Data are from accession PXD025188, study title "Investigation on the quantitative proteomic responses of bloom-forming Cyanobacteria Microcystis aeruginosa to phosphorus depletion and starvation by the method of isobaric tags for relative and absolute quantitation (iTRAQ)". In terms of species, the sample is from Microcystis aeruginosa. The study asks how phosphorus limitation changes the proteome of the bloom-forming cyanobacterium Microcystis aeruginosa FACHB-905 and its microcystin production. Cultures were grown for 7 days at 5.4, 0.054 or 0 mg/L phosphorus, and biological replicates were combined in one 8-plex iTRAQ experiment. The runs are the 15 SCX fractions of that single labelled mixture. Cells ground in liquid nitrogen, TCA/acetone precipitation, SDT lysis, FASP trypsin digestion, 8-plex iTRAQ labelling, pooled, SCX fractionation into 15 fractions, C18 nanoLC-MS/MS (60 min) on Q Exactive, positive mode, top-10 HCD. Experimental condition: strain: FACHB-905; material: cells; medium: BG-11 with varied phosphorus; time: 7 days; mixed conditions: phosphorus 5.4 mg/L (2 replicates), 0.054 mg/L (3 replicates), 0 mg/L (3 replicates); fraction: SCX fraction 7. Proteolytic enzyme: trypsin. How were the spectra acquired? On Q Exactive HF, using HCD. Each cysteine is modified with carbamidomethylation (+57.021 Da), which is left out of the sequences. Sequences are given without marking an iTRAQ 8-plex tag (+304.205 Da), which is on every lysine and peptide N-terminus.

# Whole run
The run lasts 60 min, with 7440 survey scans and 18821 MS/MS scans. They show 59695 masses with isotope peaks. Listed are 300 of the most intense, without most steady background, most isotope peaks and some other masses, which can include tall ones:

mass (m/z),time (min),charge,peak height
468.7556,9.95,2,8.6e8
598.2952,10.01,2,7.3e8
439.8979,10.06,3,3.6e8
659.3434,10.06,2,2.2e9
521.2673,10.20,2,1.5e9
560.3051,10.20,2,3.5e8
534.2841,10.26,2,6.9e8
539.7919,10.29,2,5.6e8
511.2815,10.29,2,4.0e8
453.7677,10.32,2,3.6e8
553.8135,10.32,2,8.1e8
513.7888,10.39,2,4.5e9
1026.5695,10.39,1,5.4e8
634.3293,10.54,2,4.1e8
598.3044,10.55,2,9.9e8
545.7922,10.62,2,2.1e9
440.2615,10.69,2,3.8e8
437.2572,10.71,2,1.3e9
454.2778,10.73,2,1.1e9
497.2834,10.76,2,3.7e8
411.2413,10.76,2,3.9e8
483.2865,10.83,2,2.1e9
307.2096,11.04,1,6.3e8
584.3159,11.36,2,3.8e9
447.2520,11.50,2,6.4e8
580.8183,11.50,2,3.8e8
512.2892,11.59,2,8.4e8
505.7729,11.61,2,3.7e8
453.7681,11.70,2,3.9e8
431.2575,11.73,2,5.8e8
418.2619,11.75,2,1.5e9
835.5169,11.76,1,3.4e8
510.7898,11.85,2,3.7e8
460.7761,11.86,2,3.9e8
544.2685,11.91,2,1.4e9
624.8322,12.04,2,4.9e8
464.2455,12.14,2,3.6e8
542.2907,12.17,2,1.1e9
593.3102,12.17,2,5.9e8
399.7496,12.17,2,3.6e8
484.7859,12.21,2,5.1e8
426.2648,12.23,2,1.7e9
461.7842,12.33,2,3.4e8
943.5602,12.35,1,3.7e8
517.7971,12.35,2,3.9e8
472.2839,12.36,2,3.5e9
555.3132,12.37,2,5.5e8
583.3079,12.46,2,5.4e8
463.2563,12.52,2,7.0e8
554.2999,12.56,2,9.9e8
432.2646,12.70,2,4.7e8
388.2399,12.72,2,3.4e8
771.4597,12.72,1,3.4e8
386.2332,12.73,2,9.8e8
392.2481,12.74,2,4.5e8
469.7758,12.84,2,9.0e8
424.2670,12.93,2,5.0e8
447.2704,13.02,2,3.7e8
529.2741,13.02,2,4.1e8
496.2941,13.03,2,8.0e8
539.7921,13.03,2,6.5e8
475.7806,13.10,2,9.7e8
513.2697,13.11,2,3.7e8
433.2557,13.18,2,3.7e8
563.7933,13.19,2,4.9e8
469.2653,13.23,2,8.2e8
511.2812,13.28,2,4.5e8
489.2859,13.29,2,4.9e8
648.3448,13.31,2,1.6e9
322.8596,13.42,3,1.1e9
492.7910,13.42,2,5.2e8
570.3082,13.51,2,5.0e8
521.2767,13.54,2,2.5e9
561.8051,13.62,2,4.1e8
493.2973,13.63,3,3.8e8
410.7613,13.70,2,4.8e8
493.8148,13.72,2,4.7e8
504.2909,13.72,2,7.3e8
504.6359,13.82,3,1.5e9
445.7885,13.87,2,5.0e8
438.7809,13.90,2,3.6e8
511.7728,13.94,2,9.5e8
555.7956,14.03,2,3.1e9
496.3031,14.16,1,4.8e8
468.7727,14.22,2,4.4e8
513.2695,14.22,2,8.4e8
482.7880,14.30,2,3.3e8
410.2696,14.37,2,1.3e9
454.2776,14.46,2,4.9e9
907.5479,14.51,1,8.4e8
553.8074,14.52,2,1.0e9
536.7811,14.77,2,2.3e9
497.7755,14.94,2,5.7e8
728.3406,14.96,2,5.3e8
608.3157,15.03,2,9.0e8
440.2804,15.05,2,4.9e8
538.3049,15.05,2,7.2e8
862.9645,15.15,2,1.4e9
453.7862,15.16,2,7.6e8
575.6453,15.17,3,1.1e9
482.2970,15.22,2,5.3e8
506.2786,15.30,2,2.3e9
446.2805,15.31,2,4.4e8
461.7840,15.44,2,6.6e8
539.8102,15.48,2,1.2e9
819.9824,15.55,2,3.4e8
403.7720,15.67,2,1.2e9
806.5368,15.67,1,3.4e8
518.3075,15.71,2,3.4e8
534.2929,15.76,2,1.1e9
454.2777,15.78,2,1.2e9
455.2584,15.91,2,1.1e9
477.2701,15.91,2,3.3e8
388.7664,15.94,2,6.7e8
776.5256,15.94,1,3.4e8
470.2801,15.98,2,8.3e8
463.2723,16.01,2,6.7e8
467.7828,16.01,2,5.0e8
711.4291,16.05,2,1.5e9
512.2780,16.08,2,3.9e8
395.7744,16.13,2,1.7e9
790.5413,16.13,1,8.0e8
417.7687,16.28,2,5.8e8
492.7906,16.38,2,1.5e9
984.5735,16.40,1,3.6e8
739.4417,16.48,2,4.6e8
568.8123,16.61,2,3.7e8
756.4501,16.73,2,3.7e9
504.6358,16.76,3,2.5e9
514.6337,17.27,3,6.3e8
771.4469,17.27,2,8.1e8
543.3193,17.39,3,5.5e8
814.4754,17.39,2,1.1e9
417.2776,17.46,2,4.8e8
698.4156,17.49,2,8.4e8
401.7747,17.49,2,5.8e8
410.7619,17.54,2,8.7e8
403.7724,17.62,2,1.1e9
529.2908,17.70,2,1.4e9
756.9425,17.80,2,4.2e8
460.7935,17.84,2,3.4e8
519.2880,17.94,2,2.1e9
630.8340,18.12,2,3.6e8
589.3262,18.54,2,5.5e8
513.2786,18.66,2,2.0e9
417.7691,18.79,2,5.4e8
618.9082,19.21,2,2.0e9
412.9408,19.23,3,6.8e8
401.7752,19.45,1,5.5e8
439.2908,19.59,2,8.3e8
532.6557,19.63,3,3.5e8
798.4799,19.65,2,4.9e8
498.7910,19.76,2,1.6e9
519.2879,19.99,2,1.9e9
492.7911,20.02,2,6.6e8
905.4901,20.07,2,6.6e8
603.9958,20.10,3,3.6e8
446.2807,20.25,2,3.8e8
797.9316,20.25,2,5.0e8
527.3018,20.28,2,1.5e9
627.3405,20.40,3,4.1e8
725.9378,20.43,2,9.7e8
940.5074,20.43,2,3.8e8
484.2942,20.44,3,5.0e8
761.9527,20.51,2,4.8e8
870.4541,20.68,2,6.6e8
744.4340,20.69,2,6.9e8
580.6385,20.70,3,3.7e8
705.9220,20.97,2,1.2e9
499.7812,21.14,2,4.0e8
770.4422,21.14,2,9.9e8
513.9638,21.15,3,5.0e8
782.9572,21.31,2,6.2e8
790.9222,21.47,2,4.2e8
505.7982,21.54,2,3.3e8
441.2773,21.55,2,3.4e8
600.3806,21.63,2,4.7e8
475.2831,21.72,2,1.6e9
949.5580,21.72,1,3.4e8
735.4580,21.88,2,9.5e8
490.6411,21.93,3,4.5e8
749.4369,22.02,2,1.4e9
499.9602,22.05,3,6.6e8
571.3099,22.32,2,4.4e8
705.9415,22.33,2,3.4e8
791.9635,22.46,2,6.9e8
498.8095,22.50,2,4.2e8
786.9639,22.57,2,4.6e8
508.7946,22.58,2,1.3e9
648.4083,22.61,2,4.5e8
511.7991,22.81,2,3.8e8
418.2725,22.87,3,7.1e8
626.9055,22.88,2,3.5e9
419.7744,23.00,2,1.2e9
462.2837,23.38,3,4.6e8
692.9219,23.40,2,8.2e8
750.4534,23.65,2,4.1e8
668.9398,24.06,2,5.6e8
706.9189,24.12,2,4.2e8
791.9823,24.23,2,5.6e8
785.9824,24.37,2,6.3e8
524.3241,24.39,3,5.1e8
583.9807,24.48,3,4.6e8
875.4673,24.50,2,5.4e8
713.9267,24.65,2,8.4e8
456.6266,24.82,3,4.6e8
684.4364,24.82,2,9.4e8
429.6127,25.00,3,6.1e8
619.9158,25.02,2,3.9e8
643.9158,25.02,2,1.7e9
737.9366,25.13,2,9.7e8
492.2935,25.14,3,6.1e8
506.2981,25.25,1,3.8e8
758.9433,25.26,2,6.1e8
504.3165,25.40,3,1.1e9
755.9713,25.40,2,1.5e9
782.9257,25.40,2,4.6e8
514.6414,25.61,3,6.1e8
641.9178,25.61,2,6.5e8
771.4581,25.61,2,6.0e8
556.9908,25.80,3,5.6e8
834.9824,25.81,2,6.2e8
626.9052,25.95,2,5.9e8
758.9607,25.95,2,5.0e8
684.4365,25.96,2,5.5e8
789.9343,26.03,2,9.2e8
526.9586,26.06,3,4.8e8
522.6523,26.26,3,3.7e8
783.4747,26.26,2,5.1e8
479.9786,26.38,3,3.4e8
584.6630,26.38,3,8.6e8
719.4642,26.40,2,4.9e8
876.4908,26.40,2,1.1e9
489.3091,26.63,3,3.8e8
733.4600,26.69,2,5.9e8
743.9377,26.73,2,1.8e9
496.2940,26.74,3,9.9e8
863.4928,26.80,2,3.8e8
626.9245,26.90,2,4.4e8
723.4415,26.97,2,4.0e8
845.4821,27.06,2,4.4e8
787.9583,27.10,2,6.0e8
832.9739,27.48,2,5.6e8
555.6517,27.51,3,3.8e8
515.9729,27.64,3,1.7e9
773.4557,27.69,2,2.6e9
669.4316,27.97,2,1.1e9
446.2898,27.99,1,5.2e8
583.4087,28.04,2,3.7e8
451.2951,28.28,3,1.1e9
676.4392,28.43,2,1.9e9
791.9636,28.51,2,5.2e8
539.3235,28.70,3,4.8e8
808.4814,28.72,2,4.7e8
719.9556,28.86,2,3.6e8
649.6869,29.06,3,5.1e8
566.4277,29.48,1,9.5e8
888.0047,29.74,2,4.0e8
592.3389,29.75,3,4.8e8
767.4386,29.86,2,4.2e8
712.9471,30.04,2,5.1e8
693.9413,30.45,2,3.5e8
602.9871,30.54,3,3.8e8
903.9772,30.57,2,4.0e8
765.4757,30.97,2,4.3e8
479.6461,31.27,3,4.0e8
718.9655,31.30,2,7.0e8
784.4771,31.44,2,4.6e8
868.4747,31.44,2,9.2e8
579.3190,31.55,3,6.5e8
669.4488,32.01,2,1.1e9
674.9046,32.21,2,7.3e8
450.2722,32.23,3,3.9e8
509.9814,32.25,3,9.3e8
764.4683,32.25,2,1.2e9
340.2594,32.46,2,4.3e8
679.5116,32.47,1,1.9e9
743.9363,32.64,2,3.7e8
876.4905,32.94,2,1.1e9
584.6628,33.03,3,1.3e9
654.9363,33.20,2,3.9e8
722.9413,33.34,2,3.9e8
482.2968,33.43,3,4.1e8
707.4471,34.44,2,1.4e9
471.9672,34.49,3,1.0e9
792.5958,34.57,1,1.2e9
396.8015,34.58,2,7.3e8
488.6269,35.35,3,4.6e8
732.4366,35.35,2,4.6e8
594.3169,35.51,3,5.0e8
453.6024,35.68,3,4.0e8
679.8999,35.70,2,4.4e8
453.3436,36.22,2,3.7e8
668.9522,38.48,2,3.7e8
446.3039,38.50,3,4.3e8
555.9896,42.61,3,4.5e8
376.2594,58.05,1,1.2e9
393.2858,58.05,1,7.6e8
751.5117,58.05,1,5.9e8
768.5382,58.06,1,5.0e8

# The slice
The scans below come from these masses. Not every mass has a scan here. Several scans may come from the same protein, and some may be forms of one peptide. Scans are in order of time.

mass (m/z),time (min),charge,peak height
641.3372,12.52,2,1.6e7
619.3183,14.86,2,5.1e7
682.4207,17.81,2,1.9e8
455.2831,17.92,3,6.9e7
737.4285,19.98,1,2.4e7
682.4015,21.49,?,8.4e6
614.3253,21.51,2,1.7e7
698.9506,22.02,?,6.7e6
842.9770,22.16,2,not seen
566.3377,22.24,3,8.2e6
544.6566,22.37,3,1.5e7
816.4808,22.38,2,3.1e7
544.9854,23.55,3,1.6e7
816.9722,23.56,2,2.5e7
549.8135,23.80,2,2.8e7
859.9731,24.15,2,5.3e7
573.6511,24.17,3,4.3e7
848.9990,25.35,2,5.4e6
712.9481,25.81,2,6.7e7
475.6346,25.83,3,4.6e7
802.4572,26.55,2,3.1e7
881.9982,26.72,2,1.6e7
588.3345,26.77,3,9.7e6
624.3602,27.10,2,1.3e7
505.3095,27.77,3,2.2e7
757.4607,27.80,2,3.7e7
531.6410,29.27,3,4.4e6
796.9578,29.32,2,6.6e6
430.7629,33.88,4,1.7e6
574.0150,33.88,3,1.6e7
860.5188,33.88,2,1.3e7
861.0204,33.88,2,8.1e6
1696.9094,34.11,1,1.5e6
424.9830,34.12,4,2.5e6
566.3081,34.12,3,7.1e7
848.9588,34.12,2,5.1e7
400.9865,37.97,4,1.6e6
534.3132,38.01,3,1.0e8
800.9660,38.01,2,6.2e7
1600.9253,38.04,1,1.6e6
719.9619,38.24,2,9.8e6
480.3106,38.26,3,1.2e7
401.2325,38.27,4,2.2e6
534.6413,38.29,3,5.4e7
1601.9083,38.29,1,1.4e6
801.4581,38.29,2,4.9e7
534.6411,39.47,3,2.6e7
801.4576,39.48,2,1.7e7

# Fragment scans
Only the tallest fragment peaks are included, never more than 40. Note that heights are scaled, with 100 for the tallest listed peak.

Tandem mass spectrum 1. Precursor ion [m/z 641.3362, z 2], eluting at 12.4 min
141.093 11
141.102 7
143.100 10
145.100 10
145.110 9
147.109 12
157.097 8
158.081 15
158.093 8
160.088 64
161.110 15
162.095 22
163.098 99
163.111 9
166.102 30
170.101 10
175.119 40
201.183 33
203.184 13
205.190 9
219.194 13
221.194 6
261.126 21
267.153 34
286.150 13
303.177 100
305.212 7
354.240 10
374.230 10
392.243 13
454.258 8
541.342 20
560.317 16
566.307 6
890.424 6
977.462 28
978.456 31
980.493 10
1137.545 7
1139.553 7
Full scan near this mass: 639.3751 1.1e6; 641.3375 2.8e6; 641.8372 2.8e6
Suggested sequence: SSSLQGDQR, possible, 60% / none of these, possible, 40%
Fragment ions:
158.093,y1-NH3
175.119,y1
286.150,y2-NH3
303.177,y2
305.212,whole tag
392.243,b1
566.307,b3
890.424,y8

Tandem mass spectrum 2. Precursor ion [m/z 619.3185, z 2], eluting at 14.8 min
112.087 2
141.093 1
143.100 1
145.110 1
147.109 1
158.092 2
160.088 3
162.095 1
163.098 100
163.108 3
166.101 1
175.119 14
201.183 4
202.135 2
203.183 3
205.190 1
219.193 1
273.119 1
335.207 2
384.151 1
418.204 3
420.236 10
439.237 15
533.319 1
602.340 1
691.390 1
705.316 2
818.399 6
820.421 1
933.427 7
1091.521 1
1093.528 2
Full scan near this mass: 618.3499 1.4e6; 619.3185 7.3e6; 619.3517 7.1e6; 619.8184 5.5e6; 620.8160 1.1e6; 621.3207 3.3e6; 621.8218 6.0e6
Suggested sequence: DLSAEQDR, probable, 85% / none of these, unlikely, 15%
Fragment ions:
112.087,immonium R-NH3
158.092,y1-NH3
175.119,y1
273.119,y2-NH3
418.204,y3
420.236,b1
533.319,b2
602.340,b3-H2O
691.390,b4
705.316,y6
818.399,y7
820.421,b5

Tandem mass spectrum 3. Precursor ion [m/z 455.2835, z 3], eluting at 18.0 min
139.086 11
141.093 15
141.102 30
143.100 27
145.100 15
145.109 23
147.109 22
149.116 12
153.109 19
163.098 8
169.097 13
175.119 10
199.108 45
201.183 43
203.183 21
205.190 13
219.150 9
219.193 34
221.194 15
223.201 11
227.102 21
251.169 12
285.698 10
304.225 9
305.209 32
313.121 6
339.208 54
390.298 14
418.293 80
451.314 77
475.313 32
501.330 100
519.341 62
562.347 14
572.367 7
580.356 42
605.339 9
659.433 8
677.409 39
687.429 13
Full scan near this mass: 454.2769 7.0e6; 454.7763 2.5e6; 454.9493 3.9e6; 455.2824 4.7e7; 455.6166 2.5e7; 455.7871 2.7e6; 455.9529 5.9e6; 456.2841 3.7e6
Suggested sequence: LTPAPEK, confident, 98%
Fragment ions:
141.102,int PA-CO
169.097,int PA
199.108,int TP
227.102,int PE
305.209,whole tag
339.208,y3^2
390.298,a1
418.293,b1
451.314,y1
501.330,b2-H2O
519.341,b2
562.347,y2-H2O
580.356,y2
659.433,a4
677.409,y3
687.429,b4

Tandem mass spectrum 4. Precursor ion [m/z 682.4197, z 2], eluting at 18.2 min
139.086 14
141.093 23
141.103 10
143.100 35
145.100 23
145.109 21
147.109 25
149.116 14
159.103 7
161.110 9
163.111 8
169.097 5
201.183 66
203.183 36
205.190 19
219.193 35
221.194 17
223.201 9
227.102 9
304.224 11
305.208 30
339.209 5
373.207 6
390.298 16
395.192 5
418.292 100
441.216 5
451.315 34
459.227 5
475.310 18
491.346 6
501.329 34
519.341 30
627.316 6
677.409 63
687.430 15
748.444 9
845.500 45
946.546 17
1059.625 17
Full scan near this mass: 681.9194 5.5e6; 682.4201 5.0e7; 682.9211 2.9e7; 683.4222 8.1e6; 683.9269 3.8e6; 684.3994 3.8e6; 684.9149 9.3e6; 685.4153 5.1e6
Same neutral mass as scan 3, in a different charge state and at about the same time. Recurring here: scan 3's b1, b2, b4, y1 and y3.
Suggested sequence: LTPAPEK, confident, 99%
Fragment ions:
141.103,int PA-CO
169.097,int PA
227.102,int PE
305.208,whole tag
390.298,a1
395.192,int PAPE
418.292,b1
451.315,y1
491.346,a2
501.329,b2-H2O
519.341,b2
677.409,y3
687.430,b4
748.444,y4
845.500,y5
946.546,y6

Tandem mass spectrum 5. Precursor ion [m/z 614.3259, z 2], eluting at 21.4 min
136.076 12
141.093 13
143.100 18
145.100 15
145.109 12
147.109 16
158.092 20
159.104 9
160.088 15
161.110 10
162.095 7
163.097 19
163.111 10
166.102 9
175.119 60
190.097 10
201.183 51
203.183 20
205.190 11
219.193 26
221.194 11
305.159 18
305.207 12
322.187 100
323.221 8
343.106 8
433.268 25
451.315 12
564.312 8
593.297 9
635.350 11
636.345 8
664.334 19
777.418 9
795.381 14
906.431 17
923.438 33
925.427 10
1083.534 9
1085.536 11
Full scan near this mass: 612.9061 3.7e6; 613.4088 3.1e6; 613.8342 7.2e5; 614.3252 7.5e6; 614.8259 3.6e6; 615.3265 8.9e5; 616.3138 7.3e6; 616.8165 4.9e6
Suggested sequence: QCAIEFR, confident, 99%
Fragment ions:
158.092,y1-NH3
175.119,y1
305.159,y2-NH3
322.187,y2
433.268,b1
564.312,y4
593.297,b2
635.350,y5
636.345,a3
664.334,b3
777.418,b4
795.381,y6

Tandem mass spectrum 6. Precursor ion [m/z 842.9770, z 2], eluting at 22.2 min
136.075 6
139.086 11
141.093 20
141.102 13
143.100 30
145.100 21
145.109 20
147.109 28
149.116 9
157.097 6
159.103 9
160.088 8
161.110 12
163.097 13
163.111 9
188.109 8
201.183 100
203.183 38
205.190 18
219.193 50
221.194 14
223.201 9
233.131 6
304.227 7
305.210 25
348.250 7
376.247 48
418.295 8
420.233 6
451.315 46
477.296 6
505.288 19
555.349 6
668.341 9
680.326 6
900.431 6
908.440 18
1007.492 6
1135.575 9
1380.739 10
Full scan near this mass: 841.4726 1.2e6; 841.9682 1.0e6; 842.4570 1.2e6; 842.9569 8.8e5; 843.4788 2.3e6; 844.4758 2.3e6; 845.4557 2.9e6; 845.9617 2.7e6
Suggested sequence: ACGSLDVQVK, probable, 85% / none of these, unlikely, 15%
Fragment ions:
305.210,whole tag
348.250,a1
376.247,b1
451.315,y1
680.326,b4
908.440,b6
1007.492,b7
1135.575,b8

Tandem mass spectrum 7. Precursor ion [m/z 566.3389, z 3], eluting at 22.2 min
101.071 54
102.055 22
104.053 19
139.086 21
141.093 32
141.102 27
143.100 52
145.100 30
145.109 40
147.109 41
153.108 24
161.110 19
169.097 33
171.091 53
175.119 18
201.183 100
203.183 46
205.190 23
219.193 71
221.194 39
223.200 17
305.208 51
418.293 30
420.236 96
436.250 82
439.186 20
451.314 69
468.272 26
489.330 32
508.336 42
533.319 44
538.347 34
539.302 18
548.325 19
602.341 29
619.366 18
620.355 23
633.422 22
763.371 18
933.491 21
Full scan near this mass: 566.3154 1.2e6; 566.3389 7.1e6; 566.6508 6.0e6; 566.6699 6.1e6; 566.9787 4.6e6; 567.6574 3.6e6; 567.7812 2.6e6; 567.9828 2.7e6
Suggested sequence: DLSQQGLLSK, confident, 99%
Fragment ions:
101.071,immonium Q
305.208,whole tag
420.236,b1
451.314,y1
533.319,b2
538.347,y2
602.341,b3-H2O
620.355,b3
633.422,y3-H2O
933.491,b6

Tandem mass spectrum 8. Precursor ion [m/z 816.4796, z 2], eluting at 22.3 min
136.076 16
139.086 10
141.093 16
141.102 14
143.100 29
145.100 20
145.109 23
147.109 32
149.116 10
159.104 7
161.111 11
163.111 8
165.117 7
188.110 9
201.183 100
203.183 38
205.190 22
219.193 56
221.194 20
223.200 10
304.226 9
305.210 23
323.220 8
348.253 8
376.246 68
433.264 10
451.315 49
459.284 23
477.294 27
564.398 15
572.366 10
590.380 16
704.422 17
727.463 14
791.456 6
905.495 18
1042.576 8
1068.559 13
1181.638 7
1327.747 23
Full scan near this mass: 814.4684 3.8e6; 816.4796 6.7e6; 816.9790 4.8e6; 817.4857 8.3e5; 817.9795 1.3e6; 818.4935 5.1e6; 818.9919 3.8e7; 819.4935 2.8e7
Suggested sequence: ATINSNYLK, confident, 99%
Fragment ions:
136.076,immonium Y
305.210,whole tag
348.253,a1
376.246,b1
451.315,y1
459.284,b2-H2O
477.294,b2
564.398,y2
572.366,b3-H2O
590.380,b3
704.422,b4
727.463,y3
791.456,b5
905.495,b6
1042.576,y6
1068.559,b7
1181.638,b8

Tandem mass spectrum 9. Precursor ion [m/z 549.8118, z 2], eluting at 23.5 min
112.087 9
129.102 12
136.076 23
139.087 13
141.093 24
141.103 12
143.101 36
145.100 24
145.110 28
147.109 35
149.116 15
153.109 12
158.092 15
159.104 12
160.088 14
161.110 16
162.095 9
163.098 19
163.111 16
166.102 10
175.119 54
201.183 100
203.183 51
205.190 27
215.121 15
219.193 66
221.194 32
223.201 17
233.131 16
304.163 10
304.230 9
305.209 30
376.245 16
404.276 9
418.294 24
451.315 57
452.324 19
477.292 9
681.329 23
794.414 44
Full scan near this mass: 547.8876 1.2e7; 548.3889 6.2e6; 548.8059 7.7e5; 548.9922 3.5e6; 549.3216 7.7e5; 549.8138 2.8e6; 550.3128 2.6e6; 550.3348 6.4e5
Suggested sequence: LSAFNSR, likely, 80% / none of these, unlikely, 20%
Fragment ions:
112.087,immonium R-NH3
158.092,y1-NH3
175.119,y1
418.294,b1
681.329,y6

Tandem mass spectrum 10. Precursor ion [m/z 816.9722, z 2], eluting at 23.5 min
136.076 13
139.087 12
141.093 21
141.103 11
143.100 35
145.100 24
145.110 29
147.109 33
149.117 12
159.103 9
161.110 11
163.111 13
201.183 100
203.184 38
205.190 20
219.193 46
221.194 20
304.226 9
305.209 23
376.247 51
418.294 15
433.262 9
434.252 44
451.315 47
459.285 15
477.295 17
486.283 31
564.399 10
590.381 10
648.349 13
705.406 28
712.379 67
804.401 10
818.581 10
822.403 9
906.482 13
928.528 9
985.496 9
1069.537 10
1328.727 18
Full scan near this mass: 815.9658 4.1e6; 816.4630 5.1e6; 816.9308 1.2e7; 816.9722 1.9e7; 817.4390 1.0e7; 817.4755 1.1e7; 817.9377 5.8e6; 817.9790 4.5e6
Against scan 8, this peptide measures about 0.99 Da heavier. The peaks in common include scan 8's b1, b2, b3, y1 and y2. Moved by the same mass: scan 8's b4 to 705.406, b6 to 906.482, b7 to 1069.537.
Suggested sequence: ATIN[Deamidated]SNYLK, confident, 99%
Fragment ions:
136.076,immonium Y
305.209,whole tag
376.247,b1
451.315,y1
459.285,b2-H2O
477.295,b2
564.399,y2
590.381,b3
705.406,b4
906.482,b6
928.528,y5
1069.537,b7

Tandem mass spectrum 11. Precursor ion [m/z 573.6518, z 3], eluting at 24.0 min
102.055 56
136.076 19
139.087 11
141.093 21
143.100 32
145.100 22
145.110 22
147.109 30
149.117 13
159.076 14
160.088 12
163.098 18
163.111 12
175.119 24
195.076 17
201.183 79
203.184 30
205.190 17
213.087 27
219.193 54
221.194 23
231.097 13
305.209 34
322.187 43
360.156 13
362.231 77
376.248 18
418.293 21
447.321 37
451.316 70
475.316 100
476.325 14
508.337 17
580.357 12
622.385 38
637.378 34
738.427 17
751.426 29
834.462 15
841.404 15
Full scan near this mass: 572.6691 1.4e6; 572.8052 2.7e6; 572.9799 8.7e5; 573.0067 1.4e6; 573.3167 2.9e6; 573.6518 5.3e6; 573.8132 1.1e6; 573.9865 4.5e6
Suggested sequence: GIFETETGEK, confident, 99%
Fragment ions:
102.055,immonium E
305.209,whole tag
362.231,b1
447.321,a2
451.316,y1
475.316,b2
580.357,y2
622.385,b3
637.378,y3
738.427,y4
751.426,b4
834.462,b5-H2O

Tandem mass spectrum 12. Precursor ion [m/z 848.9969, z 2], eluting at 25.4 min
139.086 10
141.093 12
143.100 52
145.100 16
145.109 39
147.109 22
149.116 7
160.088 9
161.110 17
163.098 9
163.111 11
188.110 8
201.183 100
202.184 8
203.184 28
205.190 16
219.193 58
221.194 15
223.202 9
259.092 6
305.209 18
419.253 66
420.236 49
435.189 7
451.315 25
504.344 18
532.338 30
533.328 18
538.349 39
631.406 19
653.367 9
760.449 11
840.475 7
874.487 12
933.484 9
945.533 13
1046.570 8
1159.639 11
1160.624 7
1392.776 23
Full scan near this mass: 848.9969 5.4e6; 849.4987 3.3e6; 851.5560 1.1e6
Same neutral mass as scan 7, at another charge, but 3 min later. Recurring here: that scan's b1, b2, b6, y1 and y2.
Suggested sequence: DLSQQGLLSK, probable, 90%
Fragment ions:
305.209,whole tag
420.236,b1
451.315,y1
533.328,b2
538.349,y2
840.475,precursor-NH3^2
933.484,b6
1046.570,b7
1159.639,b8

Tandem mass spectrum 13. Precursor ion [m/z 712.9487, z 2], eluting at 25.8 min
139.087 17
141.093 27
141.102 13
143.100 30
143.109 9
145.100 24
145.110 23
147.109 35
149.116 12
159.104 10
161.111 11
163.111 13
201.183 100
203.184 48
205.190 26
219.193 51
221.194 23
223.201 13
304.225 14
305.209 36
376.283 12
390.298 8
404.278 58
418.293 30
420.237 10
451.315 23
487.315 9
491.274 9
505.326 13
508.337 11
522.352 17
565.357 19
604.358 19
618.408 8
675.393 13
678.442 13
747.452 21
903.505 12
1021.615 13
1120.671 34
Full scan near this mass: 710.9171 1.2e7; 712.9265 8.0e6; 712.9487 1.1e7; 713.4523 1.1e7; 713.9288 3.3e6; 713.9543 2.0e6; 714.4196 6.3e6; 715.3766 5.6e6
Suggested sequence: LSLELGGK, confident, 99%
Fragment ions:
305.209,whole tag
390.298,a1
418.293,b1
451.315,y1
487.315,b2-H2O
505.326,b2
508.337,y2
565.357,y3
618.408,b3
678.442,y4
747.452,b4

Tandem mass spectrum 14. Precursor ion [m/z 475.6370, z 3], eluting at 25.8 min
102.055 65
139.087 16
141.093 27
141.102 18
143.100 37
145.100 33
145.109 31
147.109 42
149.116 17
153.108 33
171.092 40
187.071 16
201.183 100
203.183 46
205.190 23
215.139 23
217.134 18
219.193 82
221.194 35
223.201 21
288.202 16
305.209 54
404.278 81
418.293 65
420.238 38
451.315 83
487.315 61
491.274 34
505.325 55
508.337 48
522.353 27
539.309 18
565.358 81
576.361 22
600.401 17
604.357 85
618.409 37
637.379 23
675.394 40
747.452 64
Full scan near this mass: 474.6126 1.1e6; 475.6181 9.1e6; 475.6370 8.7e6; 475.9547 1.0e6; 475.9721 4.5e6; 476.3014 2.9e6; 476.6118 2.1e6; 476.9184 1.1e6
Same neutral mass as scan 13, in a different charge state and at about the same time. Recurring here: scan 13's b1, b2, b3, b4, y1, y2 and y3.
Suggested sequence: LSLELGGK, confident, 99%
Fragment ions:
102.055,immonium E
305.209,whole tag
418.293,b1
451.315,y1
487.315,b2-H2O
505.325,b2
508.337,y2
565.358,y3
600.401,b3-H2O
618.409,b3
747.452,b4

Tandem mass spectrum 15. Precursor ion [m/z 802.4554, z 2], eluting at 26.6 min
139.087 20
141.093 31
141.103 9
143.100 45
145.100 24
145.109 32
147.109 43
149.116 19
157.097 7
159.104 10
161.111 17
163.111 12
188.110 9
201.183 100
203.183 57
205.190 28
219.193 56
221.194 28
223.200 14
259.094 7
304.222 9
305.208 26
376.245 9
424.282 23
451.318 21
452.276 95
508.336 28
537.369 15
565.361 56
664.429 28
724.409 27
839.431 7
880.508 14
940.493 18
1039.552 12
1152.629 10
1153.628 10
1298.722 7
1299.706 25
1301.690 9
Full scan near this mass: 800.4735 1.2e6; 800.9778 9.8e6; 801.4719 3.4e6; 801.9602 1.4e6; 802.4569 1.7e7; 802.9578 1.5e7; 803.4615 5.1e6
Suggested sequence: FLVTDSEGK, confident, 99%
Fragment ions:
305.208,whole tag
424.282,a1
451.318,y1
452.276,b1
508.336,y2
537.369,a2
565.361,b2
664.429,b3
724.409,y4
839.431,y5
880.508,b5
940.493,y6
1039.552,y7
1152.629,y8
1153.628,y8 M+1

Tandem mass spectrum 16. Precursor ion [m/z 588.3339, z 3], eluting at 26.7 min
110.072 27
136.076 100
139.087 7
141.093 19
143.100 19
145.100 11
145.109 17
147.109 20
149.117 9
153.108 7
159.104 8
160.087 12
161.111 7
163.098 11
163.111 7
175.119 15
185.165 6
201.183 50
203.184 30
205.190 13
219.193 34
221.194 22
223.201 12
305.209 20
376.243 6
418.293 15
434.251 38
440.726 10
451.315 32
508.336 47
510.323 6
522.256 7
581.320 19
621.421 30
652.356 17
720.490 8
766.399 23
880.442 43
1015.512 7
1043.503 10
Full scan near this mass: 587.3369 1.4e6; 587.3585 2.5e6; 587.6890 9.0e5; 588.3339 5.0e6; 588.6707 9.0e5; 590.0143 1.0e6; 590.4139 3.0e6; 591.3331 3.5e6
Suggested sequence: EFANNYVIGK, confident, 99%
Fragment ions:
136.076,immonium Y
305.209,whole tag
434.251,b1
451.315,y1
508.336,y2
581.320,b2
621.421,y3
652.356,b3
720.490,y4
766.399,b4
880.442,b5
1015.512,a6
1043.503,b6

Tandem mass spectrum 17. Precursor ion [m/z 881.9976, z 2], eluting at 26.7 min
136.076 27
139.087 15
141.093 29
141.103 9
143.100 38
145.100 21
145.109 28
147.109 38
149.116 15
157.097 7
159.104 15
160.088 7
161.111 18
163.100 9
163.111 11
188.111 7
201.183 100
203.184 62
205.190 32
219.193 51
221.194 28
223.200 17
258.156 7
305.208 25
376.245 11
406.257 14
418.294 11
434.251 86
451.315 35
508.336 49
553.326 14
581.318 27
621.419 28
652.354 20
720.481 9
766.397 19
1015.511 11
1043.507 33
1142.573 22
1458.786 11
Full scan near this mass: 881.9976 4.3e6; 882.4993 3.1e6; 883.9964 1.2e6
The same neutral mass as scan 16, at another charge and at about the same time. Shared peaks include scan 16's b2, b3, b4, b6, y1, y2, y3 and y4.
Suggested sequence: EFANNYVIGK, confident, 99%
Fragment ions:
136.076,immonium Y
305.208,whole tag
406.257,a1
434.251,b1
451.315,y1
508.336,y2
553.326,a2
581.318,b2
621.419,y3
652.354,b3
720.481,y4
766.397,b4
1015.511,a6
1043.507,b6
1142.573,b7

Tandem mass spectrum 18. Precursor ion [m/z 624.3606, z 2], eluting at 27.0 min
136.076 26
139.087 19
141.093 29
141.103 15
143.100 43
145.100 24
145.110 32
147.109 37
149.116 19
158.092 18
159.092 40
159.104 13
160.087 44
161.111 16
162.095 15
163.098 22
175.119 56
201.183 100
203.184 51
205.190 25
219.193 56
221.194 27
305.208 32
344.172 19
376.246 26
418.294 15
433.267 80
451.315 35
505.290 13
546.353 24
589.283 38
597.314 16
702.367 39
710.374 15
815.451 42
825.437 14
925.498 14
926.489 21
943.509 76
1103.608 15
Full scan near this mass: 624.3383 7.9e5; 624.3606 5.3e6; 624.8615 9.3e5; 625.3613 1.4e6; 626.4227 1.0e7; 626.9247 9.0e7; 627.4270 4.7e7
Suggested sequence: QLLGGNWR, confident, 99%
Fragment ions:
158.092,y1-NH3
159.092,immonium W
175.119,y1
344.172,y2-NH3
433.267,b1
546.353,b2
589.283,y5
702.367,y6
815.451,y7

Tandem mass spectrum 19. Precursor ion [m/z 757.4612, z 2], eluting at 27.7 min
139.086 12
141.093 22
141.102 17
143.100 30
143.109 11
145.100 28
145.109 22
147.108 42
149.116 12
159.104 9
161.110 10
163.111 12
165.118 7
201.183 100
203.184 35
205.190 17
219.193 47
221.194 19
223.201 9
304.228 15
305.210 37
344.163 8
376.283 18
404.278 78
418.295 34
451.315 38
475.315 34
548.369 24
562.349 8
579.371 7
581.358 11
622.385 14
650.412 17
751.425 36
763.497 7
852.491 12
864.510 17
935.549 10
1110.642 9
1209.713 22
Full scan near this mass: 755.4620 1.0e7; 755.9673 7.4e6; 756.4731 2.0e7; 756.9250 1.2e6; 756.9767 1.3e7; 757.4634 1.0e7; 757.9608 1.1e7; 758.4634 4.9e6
Suggested sequence: VAFEIAQK, confident, 99%
Fragment ions:
305.210,whole tag
376.283,a1
404.278,b1
451.315,y1
475.315,b2
562.349,y2-NH3
579.371,y2
622.385,b3
650.412,y3
751.425,b4
763.497,y4
864.510,b5
935.549,b6
1110.642,y7

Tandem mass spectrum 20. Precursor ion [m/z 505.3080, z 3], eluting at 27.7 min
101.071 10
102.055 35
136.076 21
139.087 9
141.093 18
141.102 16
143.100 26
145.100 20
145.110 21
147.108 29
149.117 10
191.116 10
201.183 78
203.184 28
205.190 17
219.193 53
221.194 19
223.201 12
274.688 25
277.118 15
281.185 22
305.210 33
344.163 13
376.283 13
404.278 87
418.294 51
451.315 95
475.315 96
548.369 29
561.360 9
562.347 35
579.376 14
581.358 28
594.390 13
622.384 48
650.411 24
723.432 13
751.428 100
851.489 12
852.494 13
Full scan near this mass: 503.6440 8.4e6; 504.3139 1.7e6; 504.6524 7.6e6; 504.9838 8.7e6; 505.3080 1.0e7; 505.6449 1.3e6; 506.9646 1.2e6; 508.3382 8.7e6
Same neutral mass as scan 19, at another charge and at about the same time. The peaks in common include scan 19's b1, b2, b3, b4, y1, y2 and y3.
Suggested sequence: VAFEIAQK, confident, 99%
Fragment ions:
101.071,immonium Q
102.055,immonium E
277.118,int FE
305.210,whole tag
376.283,a1
404.278,b1
451.315,y1
475.315,b2
561.360,y2-H2O
562.347,y2-NH3
579.376,y2
594.390,a3
622.384,b3
650.411,y3
723.432,a4
751.428,b4

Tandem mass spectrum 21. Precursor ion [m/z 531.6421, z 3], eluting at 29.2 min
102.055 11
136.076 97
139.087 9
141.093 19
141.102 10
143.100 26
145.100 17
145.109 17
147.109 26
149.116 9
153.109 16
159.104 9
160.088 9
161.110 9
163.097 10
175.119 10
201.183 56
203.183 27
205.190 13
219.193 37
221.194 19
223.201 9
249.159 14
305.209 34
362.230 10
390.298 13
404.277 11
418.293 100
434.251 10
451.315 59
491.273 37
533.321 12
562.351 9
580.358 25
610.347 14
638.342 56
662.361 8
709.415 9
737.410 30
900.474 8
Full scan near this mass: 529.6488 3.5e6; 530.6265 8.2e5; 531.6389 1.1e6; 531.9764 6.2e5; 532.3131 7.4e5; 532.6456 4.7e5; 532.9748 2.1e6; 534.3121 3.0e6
Suggested sequence: GEFVYIEK, confident, 98%
Fragment ions:
102.055,immonium E
136.076,immonium Y
305.209,whole tag
362.230,b1
451.315,y1
491.273,b2
562.351,y2-H2O
580.358,y2
610.347,a3
638.342,b3
709.415,a4
737.410,b4
900.474,b5

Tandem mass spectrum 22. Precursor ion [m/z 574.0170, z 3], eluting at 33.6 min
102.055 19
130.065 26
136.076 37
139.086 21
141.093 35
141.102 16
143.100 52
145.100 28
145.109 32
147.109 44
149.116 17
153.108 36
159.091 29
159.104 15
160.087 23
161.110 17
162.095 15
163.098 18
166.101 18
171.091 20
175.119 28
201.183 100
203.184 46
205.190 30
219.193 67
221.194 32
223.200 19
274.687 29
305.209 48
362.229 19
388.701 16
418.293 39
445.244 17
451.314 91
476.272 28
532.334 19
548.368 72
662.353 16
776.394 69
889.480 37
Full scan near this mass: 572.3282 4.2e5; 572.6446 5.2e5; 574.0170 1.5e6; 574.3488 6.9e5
Suggested sequence: GNWNIIAVPK, confident, 99%
Fragment ions:
159.091,immonium W
274.687,y2^2
305.209,whole tag
362.229,b1
451.314,y1
476.272,b2
548.368,y2
662.353,b3
776.394,b4
889.480,b5

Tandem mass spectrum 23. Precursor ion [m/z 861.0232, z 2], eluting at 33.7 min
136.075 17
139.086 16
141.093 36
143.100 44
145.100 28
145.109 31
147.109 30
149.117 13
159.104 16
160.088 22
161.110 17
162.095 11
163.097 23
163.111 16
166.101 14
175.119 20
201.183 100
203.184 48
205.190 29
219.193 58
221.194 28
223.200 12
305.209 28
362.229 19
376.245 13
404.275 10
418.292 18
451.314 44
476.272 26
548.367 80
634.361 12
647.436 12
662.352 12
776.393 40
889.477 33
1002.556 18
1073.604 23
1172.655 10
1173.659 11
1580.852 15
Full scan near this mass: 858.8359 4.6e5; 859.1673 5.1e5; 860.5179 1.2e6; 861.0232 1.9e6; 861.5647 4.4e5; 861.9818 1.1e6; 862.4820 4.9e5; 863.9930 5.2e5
Suggested sequence: GNWNIIAVPK via the M+1 peak, confident, 99%
Fragment ions:
305.209,whole tag
362.229,b1
451.314,y1
476.272,b2
548.367,y2
634.361,a3
647.436,y3
662.352,b3
776.393,b4
889.477,b5
1002.556,b6
1073.604,b7
1172.655,b8
1173.659,b8 M+1

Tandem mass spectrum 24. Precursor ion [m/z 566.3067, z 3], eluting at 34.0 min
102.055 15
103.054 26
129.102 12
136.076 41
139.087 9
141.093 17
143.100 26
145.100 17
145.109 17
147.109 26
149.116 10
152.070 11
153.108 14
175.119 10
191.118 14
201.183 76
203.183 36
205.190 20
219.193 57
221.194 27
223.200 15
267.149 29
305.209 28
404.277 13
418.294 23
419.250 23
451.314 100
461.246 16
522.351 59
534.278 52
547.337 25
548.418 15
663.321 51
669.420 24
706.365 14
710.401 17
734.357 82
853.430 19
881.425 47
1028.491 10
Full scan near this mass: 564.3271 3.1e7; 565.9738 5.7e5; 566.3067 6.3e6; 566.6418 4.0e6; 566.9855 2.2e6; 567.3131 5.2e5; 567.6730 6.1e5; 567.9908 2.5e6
Suggested sequence: NDEAFFFAK, confident, 99%
Fragment ions:
102.055,immonium E
305.209,whole tag
419.250,b1
451.314,y1
522.351,y2
534.278,b2
663.321,b3
669.420,y3
706.365,a4
734.357,b4
853.430,a5
881.425,b5
1028.491,b6

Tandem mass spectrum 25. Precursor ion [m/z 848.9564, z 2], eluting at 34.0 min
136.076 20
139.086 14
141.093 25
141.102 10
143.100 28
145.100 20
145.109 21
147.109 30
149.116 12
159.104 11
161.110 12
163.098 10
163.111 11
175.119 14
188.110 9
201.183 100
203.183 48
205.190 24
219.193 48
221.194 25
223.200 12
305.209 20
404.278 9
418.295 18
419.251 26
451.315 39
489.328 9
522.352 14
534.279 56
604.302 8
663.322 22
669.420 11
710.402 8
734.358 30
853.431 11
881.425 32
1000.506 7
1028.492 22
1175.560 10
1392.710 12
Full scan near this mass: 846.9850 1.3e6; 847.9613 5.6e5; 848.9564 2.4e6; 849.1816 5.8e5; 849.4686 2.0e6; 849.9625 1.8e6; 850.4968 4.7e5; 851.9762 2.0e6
The same neutral mass as scan 24, at another charge and at about the same time. Recurring here: that scan's b2, b3, b4, b5, b6, y1, y2 and y3.
Suggested sequence: NDEAFFFAK, confident, 99%
Fragment ions:
305.209,whole tag
419.251,b1
451.315,y1
522.352,y2
534.279,b2
663.322,b3
669.420,y3
734.358,b4
853.431,a5
881.425,b5
1028.492,b6
1175.560,b7

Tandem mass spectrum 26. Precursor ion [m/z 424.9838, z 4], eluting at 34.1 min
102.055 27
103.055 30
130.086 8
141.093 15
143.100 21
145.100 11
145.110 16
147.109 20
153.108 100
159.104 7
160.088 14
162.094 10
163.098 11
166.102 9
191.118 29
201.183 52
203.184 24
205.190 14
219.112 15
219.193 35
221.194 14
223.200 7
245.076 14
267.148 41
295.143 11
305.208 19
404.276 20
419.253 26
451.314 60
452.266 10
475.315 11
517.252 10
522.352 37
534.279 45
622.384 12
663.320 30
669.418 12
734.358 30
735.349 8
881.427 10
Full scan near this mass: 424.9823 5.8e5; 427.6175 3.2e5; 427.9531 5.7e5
Same neutral mass as scan 24, in a different charge state and at about the same time. Shared peaks include that scan's b1, b2, b3, b4, b5, y1, y2 and y3.
Suggested sequence: NDEAFFFAK, confident, 99%
Fragment ions:
102.055,immonium E
305.208,whole tag
419.253,b1
451.314,y1
517.252,b2-NH3
522.352,y2
534.279,b2
663.320,b3
669.418,y3
734.358,b4
881.427,b5

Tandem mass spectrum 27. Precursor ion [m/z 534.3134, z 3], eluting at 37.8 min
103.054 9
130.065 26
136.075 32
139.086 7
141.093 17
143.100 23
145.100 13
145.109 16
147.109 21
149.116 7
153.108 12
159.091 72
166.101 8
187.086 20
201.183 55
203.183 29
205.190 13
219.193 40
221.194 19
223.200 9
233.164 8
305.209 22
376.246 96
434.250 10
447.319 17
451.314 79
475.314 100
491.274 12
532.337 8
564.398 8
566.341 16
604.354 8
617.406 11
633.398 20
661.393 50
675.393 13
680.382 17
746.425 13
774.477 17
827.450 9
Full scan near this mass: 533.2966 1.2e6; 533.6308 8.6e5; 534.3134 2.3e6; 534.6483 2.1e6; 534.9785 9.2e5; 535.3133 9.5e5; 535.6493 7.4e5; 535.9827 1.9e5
Suggested sequence: AVWLFNDK, confident, 99%
Fragment ions:
159.091,immonium W
305.209,whole tag
376.246,b1
447.319,a2
451.314,y1
475.314,b2
566.341,y2
633.398,a3
661.393,b3
680.382,y3
774.477,b4
827.450,y4

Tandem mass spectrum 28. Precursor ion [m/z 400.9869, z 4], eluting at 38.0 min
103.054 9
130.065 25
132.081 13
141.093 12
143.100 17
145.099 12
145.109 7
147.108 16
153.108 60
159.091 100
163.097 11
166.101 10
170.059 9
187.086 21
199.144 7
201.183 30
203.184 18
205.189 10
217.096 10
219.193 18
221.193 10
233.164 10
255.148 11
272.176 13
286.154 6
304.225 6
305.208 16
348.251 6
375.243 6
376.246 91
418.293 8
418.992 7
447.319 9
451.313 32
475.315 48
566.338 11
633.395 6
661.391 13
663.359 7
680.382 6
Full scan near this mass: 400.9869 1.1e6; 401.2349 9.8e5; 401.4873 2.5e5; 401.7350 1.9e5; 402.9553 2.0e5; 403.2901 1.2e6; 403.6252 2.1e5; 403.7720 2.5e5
The same neutral mass as scan 27, at another charge and at about the same time. Recurring here: that scan's b1, b2, b3, y1, y2 and y3.
Suggested sequence: AVWLFNDK, confident, 99%
Fragment ions:
159.091,immonium W
286.154,int VW
305.208,whole tag
348.251,a1
376.246,b1
447.319,a2
451.313,y1
475.315,b2
566.338,y2
633.395,a3
661.391,b3
663.359,y3-NH3
680.382,y3

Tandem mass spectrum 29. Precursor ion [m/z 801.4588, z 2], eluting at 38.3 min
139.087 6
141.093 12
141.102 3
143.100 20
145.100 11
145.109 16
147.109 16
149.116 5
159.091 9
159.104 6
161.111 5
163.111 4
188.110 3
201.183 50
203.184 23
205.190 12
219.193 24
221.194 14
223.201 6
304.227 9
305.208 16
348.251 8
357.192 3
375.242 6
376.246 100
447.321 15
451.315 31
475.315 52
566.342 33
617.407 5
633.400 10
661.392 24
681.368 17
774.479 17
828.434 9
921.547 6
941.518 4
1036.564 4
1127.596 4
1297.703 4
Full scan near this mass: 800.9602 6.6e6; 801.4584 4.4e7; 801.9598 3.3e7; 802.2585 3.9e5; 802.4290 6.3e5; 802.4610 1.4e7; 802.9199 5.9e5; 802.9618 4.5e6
Against scan 28, this peptide measures about 0.98 Da heavier. Recurring here: that scan's b1, b2, b3, y1 and y2. Shifted by that mass: scan 28's y3 to 681.368.
Suggested sequence: AVWLFN[Deamidated]DK, confident, 99%
Fragment ions:
159.091,immonium W
305.208,whole tag
348.251,a1
376.246,b1
447.321,a2
451.315,y1
475.315,b2
566.342,y2
633.400,a3
661.392,b3
681.368,y3
774.479,b4
828.434,y4
921.547,b5
941.518,y5
1036.564,b6
1127.596,y6

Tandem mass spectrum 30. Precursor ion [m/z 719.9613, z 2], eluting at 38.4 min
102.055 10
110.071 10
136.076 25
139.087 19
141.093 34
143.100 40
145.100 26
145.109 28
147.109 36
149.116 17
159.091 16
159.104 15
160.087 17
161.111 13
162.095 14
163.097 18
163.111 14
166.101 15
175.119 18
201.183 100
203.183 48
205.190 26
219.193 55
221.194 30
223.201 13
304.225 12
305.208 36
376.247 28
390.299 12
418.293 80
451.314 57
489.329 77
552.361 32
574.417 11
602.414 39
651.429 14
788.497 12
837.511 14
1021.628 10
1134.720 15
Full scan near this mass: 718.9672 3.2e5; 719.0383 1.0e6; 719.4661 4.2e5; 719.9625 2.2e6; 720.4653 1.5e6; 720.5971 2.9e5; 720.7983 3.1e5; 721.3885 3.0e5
Suggested sequence: LAIWVTK, probable, 90%
Fragment ions:
159.091,immonium W
305.208,whole tag
390.299,a1
418.293,b1
451.314,y1
489.329,b2
552.361,y2
574.417,a3
602.414,b3
651.429,y3
788.497,b4
837.511,y4
1021.628,y6

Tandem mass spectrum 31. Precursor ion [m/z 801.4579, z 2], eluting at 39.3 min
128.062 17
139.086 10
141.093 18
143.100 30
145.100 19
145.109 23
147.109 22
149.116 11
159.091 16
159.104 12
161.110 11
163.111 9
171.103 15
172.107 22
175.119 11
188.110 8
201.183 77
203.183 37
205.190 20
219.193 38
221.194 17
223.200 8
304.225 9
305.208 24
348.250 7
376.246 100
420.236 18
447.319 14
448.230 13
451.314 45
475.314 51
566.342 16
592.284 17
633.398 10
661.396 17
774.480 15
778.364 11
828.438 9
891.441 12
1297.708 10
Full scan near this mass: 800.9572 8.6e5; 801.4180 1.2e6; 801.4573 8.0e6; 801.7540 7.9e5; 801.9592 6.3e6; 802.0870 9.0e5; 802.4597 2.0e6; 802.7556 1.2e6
The same precursor as scan 29. The peaks in common include scan 29's b1, b2, b3, b4, y1, y2 and y4.
Suggested sequence: AVWLFN[Deamidated]DK, probable, 95%
Fragment ions:
159.091,immonium W
348.250,a1
376.246,b1
447.319,a2
451.314,y1
475.314,b2
566.342,y2
633.398,a3
661.396,b3
774.480,b4
828.438,y4

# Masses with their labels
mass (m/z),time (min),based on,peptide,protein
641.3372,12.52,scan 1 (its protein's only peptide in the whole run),SSSLQGDQR (uncertain),"murB, if the peptide is right (rests on one peptide)"
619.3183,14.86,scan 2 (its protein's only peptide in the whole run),DLSAEQDR,atpF (rests on one peptide)
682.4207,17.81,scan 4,LTPAPEK,Uncharacterized protein (B0JUF4)
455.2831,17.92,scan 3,LTPAPEK,Uncharacterized protein (B0JUF4)
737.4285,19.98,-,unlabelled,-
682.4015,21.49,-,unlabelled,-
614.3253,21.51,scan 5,QCAIEFR,dapL
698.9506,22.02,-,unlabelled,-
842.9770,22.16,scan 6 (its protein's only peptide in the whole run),ACGSLDVQVK,Transposase (B0JG14) (rests on one peptide)
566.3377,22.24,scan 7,DLSQQGLLSK,Uncharacterized protein (B0JUF4)
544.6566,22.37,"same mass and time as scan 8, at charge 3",ATINSNYLK,dapL
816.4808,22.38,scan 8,ATINSNYLK,dapL
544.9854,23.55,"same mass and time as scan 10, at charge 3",ATIN[Deamidated]SNYLK,dapL
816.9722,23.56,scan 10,ATIN[Deamidated]SNYLK,dapL
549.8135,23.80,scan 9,LSAFNSR (uncertain),"dapL, if the peptide is right"
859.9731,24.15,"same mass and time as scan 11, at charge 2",GIFETETGEK,leuB
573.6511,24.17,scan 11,GIFETETGEK,leuB
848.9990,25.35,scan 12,DLSQQGLLSK,Uncharacterized protein (B0JUF4)
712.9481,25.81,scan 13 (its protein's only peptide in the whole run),LSLELGGK,Cytosine-specific methyltransferase (B0JMB0) (rests on one peptide)
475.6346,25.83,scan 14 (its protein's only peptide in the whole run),LSLELGGK,Cytosine-specific methyltransferase (B0JMB0) (rests on one peptide)
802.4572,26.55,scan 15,FLVTDSEGK,Zinc metalloprotease (B0JRV1)
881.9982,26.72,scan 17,EFANNYVIGK,Zinc metalloprotease (B0JRV1)
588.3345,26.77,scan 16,EFANNYVIGK,Zinc metalloprotease (B0JRV1)
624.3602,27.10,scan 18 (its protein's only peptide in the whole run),QLLGGNWR,Fibrillin (B0JMU2) (rests on one peptide)
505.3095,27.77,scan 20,VAFEIAQK,leuB
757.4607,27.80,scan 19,VAFEIAQK,leuB
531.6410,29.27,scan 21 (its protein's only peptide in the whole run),GEFVYIEK,glyS (rests on one peptide)
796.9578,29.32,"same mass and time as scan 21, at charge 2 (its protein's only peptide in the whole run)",GEFVYIEK,glyS (rests on one peptide)
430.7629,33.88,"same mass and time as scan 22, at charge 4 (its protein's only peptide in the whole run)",GNWNIIAVPK,Phosphofructokinase (B0JPR4) (rests on one peptide)
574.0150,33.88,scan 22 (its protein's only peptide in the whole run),GNWNIIAVPK,Phosphofructokinase (B0JPR4) (rests on one peptide)
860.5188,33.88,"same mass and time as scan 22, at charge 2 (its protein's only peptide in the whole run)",GNWNIIAVPK,Phosphofructokinase (B0JPR4) (rests on one peptide)
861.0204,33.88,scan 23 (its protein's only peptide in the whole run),GNWNIIAVPK via the M+1 peak,Phosphofructokinase (B0JPR4) (rests on one peptide)
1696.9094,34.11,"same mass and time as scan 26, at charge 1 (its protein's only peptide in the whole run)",NDEAFFFAK,SWIM-type domain-containing protein (B0JQX1) (rests on one peptide)
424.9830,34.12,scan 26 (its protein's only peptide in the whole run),NDEAFFFAK,SWIM-type domain-containing protein (B0JQX1) (rests on one peptide)
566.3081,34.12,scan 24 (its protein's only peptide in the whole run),NDEAFFFAK,SWIM-type domain-containing protein (B0JQX1) (rests on one peptide)
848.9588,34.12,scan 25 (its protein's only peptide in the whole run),NDEAFFFAK,SWIM-type domain-containing protein (B0JQX1) (rests on one peptide)
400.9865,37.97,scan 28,AVWLFNDK,Uncharacterized protein (B0JUF4)
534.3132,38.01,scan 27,AVWLFNDK,Uncharacterized protein (B0JUF4)
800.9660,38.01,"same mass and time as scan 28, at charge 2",AVWLFNDK,Uncharacterized protein (B0JUF4)
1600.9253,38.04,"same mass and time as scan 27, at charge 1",AVWLFNDK,Uncharacterized protein (B0JUF4)
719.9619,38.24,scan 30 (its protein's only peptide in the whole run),LAIWVTK,purU (rests on one peptide)
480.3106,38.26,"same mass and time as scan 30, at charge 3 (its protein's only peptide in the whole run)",LAIWVTK,purU (rests on one peptide)
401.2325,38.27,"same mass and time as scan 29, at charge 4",AVWLFN[Deamidated]DK,Uncharacterized protein (B0JUF4)
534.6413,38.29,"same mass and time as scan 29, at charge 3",AVWLFN[Deamidated]DK,Uncharacterized protein (B0JUF4)
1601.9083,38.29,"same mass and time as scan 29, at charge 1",AVWLFN[Deamidated]DK,Uncharacterized protein (B0JUF4)
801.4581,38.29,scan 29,AVWLFN[Deamidated]DK,Uncharacterized protein (B0JUF4)
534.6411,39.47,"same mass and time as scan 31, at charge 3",AVWLFN[Deamidated]DK,Uncharacterized protein (B0JUF4)
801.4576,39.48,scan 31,AVWLFN[Deamidated]DK,Uncharacterized protein (B0JUF4)

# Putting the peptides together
- Scans 3, 4, 7, 12, 27, 28, 29 and 31: 3 peptides of Uncharacterized protein (MAE_45800, B0JUF4). These scans cover residues 62-69, 113-119 and 241-250 of its 296 residues.
- Scans 5, 8 and 10: 2 peptides of LL-diaminopimelate aminotransferase (dapL, B0JUM0). These scans cover residues 2-10 and 239-245 of its 411 residues. Scan 9 may belong here too.
- Scans 11, 19 and 20: 2 peptides of 3-isopropylmalate dehydrogenase (leuB, B0JFP8). These scans cover residues 149-158 and 177-184 of its 361 residues.
- Scans 15, 16 and 17: 2 peptides of Zinc metalloprotease (MAE_10290, B0JRV1). These scans cover residues 262-271 and 277-285 of its 373 residues.